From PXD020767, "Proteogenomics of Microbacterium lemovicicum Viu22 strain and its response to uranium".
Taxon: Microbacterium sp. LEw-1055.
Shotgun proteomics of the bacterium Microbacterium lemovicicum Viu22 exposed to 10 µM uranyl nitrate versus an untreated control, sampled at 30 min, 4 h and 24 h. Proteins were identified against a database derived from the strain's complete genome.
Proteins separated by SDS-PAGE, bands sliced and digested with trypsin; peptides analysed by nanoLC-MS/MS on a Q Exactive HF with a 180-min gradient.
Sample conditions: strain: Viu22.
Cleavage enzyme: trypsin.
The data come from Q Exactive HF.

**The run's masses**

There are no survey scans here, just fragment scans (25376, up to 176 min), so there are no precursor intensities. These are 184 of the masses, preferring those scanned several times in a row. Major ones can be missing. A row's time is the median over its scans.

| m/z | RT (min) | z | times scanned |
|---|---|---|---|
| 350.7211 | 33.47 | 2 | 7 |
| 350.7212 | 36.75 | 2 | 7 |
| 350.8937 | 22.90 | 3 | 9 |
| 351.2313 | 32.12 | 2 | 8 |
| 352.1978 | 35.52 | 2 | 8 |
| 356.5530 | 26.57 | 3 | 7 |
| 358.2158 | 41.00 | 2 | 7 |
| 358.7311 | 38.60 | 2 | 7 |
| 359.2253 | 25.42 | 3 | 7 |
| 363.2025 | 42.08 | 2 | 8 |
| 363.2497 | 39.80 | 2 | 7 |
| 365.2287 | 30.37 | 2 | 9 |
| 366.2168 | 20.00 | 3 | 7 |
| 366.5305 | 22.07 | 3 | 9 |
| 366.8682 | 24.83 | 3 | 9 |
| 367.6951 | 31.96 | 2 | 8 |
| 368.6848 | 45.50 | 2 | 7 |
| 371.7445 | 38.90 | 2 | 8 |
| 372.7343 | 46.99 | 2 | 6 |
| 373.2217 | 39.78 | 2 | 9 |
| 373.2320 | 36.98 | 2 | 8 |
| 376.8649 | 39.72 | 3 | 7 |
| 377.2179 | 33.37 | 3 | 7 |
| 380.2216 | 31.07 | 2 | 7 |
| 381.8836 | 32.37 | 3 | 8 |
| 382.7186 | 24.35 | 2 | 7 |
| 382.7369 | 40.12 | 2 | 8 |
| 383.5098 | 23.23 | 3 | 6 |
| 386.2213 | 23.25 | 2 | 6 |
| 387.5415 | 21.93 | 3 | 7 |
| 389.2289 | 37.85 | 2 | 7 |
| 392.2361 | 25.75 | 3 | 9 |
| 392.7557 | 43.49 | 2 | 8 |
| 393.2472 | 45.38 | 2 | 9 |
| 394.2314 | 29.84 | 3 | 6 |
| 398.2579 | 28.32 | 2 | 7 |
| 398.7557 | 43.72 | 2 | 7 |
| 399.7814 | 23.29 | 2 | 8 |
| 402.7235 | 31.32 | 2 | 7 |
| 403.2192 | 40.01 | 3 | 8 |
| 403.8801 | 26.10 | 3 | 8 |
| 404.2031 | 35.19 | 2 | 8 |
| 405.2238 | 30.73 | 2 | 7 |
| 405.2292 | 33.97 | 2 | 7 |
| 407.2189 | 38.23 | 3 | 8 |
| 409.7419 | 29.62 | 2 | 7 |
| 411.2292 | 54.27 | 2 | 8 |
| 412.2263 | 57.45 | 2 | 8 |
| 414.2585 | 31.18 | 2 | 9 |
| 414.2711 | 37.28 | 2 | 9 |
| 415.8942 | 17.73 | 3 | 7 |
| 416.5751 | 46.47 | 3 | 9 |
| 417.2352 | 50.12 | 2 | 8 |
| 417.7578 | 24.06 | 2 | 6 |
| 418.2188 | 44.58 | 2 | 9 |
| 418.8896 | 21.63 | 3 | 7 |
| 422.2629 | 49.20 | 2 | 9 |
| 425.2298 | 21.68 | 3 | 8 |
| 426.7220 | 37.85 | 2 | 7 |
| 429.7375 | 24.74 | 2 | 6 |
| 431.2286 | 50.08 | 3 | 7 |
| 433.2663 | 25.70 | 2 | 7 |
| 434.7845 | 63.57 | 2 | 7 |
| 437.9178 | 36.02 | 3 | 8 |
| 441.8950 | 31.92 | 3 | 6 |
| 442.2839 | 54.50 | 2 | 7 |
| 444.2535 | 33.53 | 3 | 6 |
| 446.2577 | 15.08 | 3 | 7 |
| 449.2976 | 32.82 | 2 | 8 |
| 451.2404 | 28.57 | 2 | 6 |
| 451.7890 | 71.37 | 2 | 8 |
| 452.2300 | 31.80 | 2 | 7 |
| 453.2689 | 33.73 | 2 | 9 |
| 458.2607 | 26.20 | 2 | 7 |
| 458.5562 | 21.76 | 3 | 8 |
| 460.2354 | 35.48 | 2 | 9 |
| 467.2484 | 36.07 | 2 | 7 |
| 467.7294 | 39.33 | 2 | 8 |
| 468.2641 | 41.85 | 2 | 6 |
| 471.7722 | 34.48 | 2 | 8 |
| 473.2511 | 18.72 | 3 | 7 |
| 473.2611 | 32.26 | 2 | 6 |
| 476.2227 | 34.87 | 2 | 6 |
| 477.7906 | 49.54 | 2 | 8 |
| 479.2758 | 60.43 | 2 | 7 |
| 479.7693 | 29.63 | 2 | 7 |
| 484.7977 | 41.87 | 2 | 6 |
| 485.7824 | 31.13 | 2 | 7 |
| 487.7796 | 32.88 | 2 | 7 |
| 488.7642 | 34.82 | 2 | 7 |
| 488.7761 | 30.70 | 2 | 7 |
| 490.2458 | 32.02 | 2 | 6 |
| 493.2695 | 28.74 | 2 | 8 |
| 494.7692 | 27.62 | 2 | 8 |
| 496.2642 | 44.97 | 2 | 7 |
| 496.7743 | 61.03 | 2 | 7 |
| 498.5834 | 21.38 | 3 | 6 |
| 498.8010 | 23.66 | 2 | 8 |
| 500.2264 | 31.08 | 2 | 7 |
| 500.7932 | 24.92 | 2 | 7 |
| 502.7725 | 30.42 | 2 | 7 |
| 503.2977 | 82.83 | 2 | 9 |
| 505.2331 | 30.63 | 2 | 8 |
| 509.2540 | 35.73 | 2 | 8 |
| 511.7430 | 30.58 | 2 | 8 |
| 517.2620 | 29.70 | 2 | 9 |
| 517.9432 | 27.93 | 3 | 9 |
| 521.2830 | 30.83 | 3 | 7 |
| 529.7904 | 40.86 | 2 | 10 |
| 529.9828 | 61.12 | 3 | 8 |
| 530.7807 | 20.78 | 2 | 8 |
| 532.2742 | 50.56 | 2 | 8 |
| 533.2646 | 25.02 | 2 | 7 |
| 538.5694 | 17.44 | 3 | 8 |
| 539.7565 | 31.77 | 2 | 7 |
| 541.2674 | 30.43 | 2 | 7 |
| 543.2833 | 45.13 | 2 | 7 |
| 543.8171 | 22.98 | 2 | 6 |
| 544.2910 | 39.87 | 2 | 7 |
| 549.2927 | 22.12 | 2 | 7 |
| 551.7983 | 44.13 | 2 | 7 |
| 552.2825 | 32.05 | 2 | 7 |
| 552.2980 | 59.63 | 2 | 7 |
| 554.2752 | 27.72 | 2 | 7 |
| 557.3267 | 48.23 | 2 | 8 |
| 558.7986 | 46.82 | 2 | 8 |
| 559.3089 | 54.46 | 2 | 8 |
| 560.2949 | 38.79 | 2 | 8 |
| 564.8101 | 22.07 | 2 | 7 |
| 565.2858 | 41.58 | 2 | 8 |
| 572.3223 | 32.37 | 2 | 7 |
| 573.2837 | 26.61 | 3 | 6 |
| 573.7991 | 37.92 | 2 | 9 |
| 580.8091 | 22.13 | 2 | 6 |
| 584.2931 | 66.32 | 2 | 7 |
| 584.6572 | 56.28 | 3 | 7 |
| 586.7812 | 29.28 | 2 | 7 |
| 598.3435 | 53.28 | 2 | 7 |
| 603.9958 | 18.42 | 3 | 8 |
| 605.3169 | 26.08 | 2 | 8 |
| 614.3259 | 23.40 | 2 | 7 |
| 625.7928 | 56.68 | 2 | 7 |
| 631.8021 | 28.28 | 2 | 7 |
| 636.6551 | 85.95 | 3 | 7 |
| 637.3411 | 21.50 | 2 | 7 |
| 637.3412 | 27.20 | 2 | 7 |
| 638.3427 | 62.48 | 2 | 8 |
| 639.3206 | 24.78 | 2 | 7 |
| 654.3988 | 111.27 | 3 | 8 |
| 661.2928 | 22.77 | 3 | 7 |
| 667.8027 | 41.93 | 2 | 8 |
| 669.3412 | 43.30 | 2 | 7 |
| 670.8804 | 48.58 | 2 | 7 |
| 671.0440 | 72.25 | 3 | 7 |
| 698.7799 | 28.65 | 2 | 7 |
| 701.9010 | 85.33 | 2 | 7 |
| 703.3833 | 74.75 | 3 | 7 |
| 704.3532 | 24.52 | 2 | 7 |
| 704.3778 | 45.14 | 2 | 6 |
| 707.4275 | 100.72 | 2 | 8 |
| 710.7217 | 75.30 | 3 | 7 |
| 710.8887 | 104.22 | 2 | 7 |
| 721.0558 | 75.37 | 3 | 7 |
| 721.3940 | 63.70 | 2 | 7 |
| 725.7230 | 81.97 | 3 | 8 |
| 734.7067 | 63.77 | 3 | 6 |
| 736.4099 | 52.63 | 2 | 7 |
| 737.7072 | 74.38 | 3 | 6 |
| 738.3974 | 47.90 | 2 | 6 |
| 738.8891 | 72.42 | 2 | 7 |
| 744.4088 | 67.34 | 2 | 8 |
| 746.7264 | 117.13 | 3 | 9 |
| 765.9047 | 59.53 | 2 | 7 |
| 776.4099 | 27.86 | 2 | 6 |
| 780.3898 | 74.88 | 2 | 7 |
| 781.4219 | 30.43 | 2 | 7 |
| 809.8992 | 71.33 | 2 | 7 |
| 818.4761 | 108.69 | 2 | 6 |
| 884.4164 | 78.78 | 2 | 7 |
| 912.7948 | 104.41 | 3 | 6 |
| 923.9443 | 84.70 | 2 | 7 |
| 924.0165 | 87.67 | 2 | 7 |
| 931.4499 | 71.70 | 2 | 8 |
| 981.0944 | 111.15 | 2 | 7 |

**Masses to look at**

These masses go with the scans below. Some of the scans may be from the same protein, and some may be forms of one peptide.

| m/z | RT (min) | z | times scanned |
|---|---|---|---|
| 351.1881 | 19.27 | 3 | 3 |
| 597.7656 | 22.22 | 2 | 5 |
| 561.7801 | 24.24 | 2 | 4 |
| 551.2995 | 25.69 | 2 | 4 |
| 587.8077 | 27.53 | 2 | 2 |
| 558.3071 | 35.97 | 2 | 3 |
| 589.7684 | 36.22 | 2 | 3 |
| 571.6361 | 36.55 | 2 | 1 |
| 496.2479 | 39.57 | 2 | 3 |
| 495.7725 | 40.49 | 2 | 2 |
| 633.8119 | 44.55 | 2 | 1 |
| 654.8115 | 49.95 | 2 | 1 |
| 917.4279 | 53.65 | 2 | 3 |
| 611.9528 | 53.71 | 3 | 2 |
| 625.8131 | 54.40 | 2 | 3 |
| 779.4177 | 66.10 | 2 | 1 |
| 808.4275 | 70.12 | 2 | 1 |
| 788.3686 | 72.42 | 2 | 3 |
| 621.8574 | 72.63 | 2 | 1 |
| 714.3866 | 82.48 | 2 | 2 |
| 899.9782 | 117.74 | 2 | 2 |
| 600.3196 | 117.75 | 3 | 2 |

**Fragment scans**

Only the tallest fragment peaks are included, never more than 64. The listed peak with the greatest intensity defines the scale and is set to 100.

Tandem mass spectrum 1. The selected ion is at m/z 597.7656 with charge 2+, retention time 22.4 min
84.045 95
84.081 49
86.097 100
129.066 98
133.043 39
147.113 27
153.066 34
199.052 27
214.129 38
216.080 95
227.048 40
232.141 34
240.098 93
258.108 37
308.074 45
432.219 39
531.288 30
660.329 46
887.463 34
Leading candidate: C(cam)M(ox)VQEVAEGR (0.99)
Source protein: Succinate dehydrogenase flavoprotein subunit (NS220_07595, A0A147EXT3, Microbacterium testaceum)
Peak identities: {"84.045": "Imm-E-H2O", "240.098": "int. AEG-H2O", "660.329": "y6", "308.074": "b2", "432.219": "y4", "133.043": "a1", "214.129": "y2-H2O", "258.108": "int. AEG", "232.141": "y2", "887.463": "y8", "531.288": "y5"}

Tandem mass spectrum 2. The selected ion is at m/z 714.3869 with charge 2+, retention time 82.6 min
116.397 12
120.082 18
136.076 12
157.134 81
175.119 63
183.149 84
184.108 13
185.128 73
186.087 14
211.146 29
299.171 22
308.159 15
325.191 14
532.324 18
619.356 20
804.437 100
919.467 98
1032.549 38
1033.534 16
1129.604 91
Leading candidate: LANPLDGQSPFLR (0.99)
Peak identities: {"804.437": "y7", "919.467": "y8", "1129.604": "y10", "183.149": "int. PL-CO", "157.134": "a2", "185.128": "b2", "175.119": "y1", "1032.549": "y9", "211.146": "int. PL", "299.171": "b3", "619.356": "y5", "120.082": "Imm-F", "532.324": "y4", "186.087": "int. AN"}

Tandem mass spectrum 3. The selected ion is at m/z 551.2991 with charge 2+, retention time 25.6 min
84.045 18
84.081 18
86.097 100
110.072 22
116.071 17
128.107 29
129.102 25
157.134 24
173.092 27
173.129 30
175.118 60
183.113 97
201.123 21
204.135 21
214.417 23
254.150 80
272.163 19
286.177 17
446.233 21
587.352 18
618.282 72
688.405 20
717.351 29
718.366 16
Leading candidate: VTALVGDNGAGK (0.99)
Peak identities: {"86.097": "Imm-L/I", "183.113": "b2-H2O", "254.150": "b3-H2O", "618.282": "y7", "173.129": "a2", "717.351": "y8", "173.092": "int. TA", "129.102": "y1-H2O", "204.135": "y2", "446.233": "y5", "201.123": "b2", "272.163": "b3", "84.081": "Imm-K-NH3", "286.177": "int. TAL"}

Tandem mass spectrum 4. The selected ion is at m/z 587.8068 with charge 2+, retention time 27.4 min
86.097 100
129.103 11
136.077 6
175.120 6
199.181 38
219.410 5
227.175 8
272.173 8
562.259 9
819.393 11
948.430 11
Leading candidate: IIESGISGENR (0.90)
Peak identities: {"86.097": "Imm-L/I", "199.181": "a2", "819.393": "y8", "948.430": "y9", "562.259": "y5", "227.175": "b2", "175.120": "y1"}

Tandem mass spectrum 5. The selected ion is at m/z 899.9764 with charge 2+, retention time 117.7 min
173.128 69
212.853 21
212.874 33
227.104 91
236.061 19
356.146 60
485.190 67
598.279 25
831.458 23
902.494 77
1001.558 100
Leading candidate: TVPEEEIVATLIEEAR (0.60); else another sequence or form (0.40)
Peak identities: {"1001.558": "y9", "227.104": "int. PE", "902.494": "y8", "173.128": "a2", "485.190": "int. PEEE", "356.146": "int. PEE", "831.458": "y7"}

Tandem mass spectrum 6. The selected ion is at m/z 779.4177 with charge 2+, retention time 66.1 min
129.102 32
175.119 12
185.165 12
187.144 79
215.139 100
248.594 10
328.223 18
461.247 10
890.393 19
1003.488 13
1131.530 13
Leading candidate: TLLVQLDNAEAQSR (0.99)
Peak identities: {"215.139": "b2", "187.144": "a2", "890.393": "y8", "328.223": "b3", "1003.488": "y9", "1131.530": "y10", "175.119": "y1", "461.247": "y4"}

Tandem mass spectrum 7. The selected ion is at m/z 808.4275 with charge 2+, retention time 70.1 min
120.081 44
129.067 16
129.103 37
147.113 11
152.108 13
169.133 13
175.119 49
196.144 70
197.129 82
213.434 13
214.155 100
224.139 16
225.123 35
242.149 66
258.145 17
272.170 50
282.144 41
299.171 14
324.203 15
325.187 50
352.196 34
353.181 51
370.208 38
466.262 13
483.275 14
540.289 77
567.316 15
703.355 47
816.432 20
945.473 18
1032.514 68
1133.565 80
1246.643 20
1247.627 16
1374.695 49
Leading candidate: QLGALTSELYGPNPR (0.99)
Peak identities: {"214.155": "a2", "1133.565": "b11", "540.289": "y5", "1032.514": "y9", "242.149": "b2", "353.181": "b4-NH3", "272.170": "y2", "1374.695": "y13", "175.119": "y1", "703.355": "y6", "282.144": "b3-NH3", "370.208": "b4", "225.123": "b2-NH3", "352.196": "b4-H2O", "816.432": "y7", "1246.643": "y11", "945.473": "y8", "224.139": "b2-H2O", "129.067": "int. GA", "567.316": "b6-NH3", "483.275": "y4", "299.171": "b3", "466.262": "b5-NH3"}

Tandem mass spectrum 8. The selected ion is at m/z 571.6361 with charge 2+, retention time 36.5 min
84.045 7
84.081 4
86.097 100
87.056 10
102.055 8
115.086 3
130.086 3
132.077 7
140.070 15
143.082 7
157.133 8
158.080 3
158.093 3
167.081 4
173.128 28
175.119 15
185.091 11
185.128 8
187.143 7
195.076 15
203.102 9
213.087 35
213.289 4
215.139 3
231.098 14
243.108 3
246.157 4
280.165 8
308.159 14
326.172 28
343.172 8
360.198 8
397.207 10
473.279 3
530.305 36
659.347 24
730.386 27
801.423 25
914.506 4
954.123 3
Leading candidate: unknown

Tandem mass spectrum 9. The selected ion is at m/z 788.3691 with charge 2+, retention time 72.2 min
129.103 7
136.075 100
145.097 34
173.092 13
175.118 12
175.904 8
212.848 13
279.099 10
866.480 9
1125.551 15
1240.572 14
Leading candidate: TAYDGSDSSVFSLAR (0.90)
Peak identities: {"136.075": "Imm-Y", "145.097": "a2", "1125.551": "y11", "1240.572": "y12", "173.092": "b2", "175.118": "y1", "279.099": "int. YD"}

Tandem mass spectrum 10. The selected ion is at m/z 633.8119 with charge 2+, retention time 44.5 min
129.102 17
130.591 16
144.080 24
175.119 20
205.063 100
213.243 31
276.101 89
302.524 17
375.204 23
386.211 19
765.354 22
Leading candidate: M(ox)GAIISYEPNR (0.99)
Source protein: UDP-N-acetylglucosamine 1-carboxyvinyltransferase (murA, A0A147F7P4, Microbacterium testaceum)
Peak identities: {"205.063": "b2", "276.101": "b3", "765.354": "y6", "175.119": "y1", "386.211": "y3"}

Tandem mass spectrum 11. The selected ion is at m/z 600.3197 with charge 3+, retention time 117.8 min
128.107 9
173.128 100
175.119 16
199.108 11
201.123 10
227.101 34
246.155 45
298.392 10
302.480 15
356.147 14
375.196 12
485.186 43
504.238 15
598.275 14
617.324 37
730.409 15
Leading candidate: TVPEEEIVATLIEEAR (0.90)
Peak identities: {"173.128": "a2", "246.155": "y2", "485.186": "int. PEEE", "617.324": "y5", "227.101": "int. PE", "175.119": "y1", "730.409": "y6", "504.238": "y4", "356.147": "int. PEE", "375.196": "y3", "199.108": "int. PE-CO", "201.123": "b2"}

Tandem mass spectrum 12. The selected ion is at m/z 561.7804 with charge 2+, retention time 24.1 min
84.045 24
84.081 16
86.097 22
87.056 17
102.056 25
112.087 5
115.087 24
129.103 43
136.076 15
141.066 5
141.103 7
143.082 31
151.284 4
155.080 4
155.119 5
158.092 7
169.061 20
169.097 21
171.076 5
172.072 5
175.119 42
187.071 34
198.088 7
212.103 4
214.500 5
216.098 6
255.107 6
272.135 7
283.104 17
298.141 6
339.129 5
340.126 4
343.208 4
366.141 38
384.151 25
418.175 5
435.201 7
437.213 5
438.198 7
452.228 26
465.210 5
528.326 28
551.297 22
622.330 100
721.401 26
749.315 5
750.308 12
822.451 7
Leading candidate: EGNTVAVYNR (0.99)
Peak identities: {"622.330": "y5", "175.119": "y1", "187.071": "b2", "721.401": "y6", "452.228": "y3", "102.056": "a1", "384.151": "b4-H2O", "84.045": "Imm-E-H2O", "551.297": "y4", "169.061": "b2-H2O", "283.104": "b3-H2O", "87.056": "Imm-N", "136.076": "Imm-Y", "822.451": "y7", "198.088": "int. NT-H2O", "272.135": "y2-NH3", "158.092": "y1-NH3", "435.201": "y3-NH3", "216.098": "int. NT", "172.072": "int. GN", "112.087": "Imm-R-NH3"}

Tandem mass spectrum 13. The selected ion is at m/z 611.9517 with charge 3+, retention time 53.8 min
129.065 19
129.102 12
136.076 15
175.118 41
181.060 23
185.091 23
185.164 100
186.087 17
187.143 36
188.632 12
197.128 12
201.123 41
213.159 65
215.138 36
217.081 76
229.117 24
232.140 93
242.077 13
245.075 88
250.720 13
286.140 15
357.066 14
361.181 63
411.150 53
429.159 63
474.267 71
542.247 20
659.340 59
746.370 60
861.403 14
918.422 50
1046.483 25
Leading candidate: DETTIVEGAGDSGQIEGR (0.99)
Peak identities: {"185.164": "int. IV-CO", "232.140": "y2", "245.075": "b2", "217.081": "a2", "474.267": "y4", "213.159": "int. IV", "361.181": "y3", "429.159": "b4-H2O", "746.370": "y7", "659.340": "y6", "918.422": "y9", "175.118": "y1", "201.123": "int. VE-CO", "215.138": "int. TI", "187.143": "int. TI-CO", "1046.483": "y11", "229.117": "int. VE", "542.247": "b5-H2O", "129.065": "int. GA", "186.087": "int. GQ", "286.140": "int. VEG", "861.403": "y8", "197.128": "int. TI-H2O"}

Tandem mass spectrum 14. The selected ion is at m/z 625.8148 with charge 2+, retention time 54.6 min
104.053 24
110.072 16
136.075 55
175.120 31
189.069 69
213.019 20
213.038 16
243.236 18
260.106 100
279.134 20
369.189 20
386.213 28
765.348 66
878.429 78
Relative to scan 10, this peptide measures about 15.99 Da lighter. The peaks in common include scan 10's y1, y3 and y6. Moved by the same mass: that scan's b2 to 189.069, b3 to 260.106.
Leading candidate: MGAIISYEPNR (0.99)
Source protein: UDP-N-acetylglucosamine 1-carboxyvinyltransferase (murA, A0A147F7P4, Microbacterium testaceum)
Peak identities: {"260.106": "b3", "878.429": "y7", "189.069": "b2", "765.348": "y6", "136.075": "Imm-Y", "175.120": "y1", "386.213": "y3", "104.053": "Imm-M", "369.189": "y3-NH3"}

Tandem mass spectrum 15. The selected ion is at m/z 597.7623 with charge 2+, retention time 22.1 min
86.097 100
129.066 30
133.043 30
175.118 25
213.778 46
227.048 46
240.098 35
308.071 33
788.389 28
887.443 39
Leading candidate: C(cam)M(ox)VQEVAEGR (0.90)
Source protein: Succinate dehydrogenase flavoprotein subunit (NS220_07595, A0A147EXT3, Microbacterium testaceum)
Peak identities: {"887.443": "y8", "308.071": "b2", "133.043": "a1", "788.389": "y7", "175.118": "y1"}

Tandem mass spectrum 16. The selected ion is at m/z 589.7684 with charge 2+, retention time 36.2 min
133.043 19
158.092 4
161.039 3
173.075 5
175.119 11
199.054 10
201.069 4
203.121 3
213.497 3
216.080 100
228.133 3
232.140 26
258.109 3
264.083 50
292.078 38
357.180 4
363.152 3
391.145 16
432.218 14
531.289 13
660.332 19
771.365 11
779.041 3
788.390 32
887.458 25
Compared with scan 15, the neutral mass is about 15.99 Da lighter. Shared peaks include that scan's y1, y7 and y8. Shifted by that mass: that scan's b2 to 292.078.
Leading candidate: C(cam)MVQEVAEGR (0.99)
Source protein: Succinate dehydrogenase flavoprotein subunit (NS220_07595, A0A147EXT3, Microbacterium testaceum)
Peak identities: {"264.083": "a2", "292.078": "b2", "788.390": "y7", "232.140": "y2", "887.458": "y8", "660.332": "y6", "133.043": "a1", "391.145": "b3", "432.218": "y4", "531.289": "y5", "175.119": "y1", "771.365": "y7-NH3", "158.092": "y1-NH3", "258.109": "int. QE", "363.152": "a3", "228.133": "int. VQ"}

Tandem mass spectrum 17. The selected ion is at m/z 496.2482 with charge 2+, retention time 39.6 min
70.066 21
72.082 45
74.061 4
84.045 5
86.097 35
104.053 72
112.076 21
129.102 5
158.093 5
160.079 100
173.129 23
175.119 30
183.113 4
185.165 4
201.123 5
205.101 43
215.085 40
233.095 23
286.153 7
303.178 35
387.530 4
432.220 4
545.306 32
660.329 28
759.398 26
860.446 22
Leading candidate: MTVDLEQR (0.99)
Peak identities: {"104.053": "Imm-M", "72.082": "Imm-V", "205.101": "a2", "215.085": "b2-H2O", "303.178": "y2", "86.097": "Imm-L/I", "545.306": "y4", "175.119": "y1", "660.329": "y5", "759.398": "y6", "173.129": "int. TV-CO", "233.095": "b2", "860.446": "y7", "286.153": "y2-NH3", "84.045": "Imm-E-H2O", "201.123": "int. TV", "158.093": "y1-NH3", "432.220": "y3", "74.061": "Imm-T", "183.113": "int. TV-H2O"}

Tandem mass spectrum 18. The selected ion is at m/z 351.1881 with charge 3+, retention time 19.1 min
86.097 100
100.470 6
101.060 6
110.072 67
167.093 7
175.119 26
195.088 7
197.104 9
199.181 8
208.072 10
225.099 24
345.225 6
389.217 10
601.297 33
Leading candidate: LISHPDVDR (0.85); else another sequence or form (0.15)
Peak identities: {"86.097": "Imm-L/I", "110.072": "Imm-H", "601.297": "y5", "175.119": "y1", "225.099": "int. SH", "389.217": "y3", "197.104": "int. SH-CO", "199.181": "a2"}

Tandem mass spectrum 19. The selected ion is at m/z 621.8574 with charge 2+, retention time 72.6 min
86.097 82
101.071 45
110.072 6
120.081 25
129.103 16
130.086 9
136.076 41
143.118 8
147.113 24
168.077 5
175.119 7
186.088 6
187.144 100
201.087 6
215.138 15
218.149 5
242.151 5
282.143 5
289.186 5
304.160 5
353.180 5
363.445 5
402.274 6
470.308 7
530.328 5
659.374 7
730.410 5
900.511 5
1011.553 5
Leading candidate: TLQGLAEQLAAK (0.99)
Peak identities: {"187.144": "a2", "86.097": "Imm-L/I", "101.071": "Imm-Q", "147.113": "y1", "129.103": "y1-H2O", "215.138": "b2", "130.086": "y1-NH3", "659.374": "y6", "201.087": "int. AE", "402.274": "y4", "186.088": "int. QG", "289.186": "y3", "1011.553": "y10-NH3", "900.511": "y9", "730.410": "y7", "530.328": "y5", "242.151": "int. LQ", "218.149": "y2"}

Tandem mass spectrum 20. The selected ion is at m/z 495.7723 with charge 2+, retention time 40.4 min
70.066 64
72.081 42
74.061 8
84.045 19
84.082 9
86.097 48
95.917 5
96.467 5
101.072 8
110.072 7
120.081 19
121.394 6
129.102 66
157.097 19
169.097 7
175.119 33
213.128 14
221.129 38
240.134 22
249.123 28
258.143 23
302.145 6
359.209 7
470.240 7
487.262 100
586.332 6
Leading candidate: GVTFVPASGR (0.99)
Peak identities: {"487.262": "y5", "129.102": "a2", "70.066": "Imm-P", "72.081": "Imm-V", "221.129": "int. TF-CO", "175.119": "y1", "249.123": "int. TF", "258.143": "b3", "240.134": "b3-H2O", "157.097": "b2", "120.081": "Imm-F", "74.061": "Imm-T", "470.240": "y5-NH3", "169.097": "int. PA", "302.145": "y3-NH3", "586.332": "y6"}

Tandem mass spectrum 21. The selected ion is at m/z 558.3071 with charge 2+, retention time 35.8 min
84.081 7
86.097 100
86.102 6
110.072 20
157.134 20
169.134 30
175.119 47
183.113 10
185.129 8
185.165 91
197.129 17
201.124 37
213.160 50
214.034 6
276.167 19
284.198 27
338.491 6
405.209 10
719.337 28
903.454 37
Leading candidate: LVALAQDETR (0.99)
Peak identities: {"86.097": "Imm-L/I", "185.165": "a2", "213.160": "b2", "175.119": "y1", "903.454": "y8", "719.337": "y6", "284.198": "b3", "157.134": "int. AL-CO", "276.167": "y2", "405.209": "y3", "185.129": "int. AL"}

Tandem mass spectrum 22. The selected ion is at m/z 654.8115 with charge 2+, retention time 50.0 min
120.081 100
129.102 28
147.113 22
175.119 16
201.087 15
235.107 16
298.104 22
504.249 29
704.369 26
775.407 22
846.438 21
Leading candidate: EADFAASLSGGQR (0.99)
Peak identities: {"120.081": "Imm-F", "504.249": "y5", "704.369": "y7", "775.407": "y8", "298.104": "b3-H2O", "846.438": "y9", "175.119": "y1", "201.087": "b2"}

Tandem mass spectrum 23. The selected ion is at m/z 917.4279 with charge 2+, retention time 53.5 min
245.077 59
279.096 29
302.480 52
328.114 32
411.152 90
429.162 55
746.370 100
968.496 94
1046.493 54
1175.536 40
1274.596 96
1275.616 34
Same neutral mass as scan 13, at another charge and at about the same time. Shared peaks include scan 13's b2, y7 and y11.
Leading candidate: DETTIVEGAGDSGQIEGR (0.90)
Peak identities: {"746.370": "y7", "1274.596": "y13", "245.077": "b2", "429.162": "b4-H2O", "1046.493": "y11", "1175.536": "y12", "328.114": "b3-H2O"}

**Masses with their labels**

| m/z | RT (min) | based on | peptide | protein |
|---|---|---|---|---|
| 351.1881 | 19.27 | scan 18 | LISHPDVDR | - |
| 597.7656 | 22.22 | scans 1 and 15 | C(cam)M(ox)VQEVAEGR | Succinate dehydrogenase flavoprotein subunit (A0A147EXT3) |
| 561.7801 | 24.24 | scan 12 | EGNTVAVYNR | - |
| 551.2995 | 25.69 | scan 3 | VTALVGDNGAGK | - |
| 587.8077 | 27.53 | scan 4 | IIESGISGENR | - |
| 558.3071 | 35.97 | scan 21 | LVALAQDETR | - |
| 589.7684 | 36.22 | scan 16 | C(cam)MVQEVAEGR | Succinate dehydrogenase flavoprotein subunit (A0A147EXT3) |
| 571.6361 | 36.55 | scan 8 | unassigned | - |
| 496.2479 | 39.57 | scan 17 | MTVDLEQR | - |
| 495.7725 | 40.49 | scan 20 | GVTFVPASGR | - |
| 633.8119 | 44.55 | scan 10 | M(ox)GAIISYEPNR | murA |
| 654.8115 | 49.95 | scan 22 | EADFAASLSGGQR | - |
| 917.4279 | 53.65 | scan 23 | DETTIVEGAGDSGQIEGR | - |
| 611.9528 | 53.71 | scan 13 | DETTIVEGAGDSGQIEGR | - |
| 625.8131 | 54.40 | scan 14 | MGAIISYEPNR | murA |
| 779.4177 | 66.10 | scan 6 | TLLVQLDNAEAQSR | - |
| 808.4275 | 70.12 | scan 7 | QLGALTSELYGPNPR | - |
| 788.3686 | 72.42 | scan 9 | TAYDGSDSSVFSLAR | - |
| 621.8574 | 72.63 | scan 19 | TLQGLAEQLAAK | - |
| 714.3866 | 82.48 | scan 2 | LANPLDGQSPFLR | - |
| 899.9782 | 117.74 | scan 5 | TVPEEEIVATLIEEAR (uncertain) | - |
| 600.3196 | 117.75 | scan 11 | TVPEEEIVATLIEEAR | - |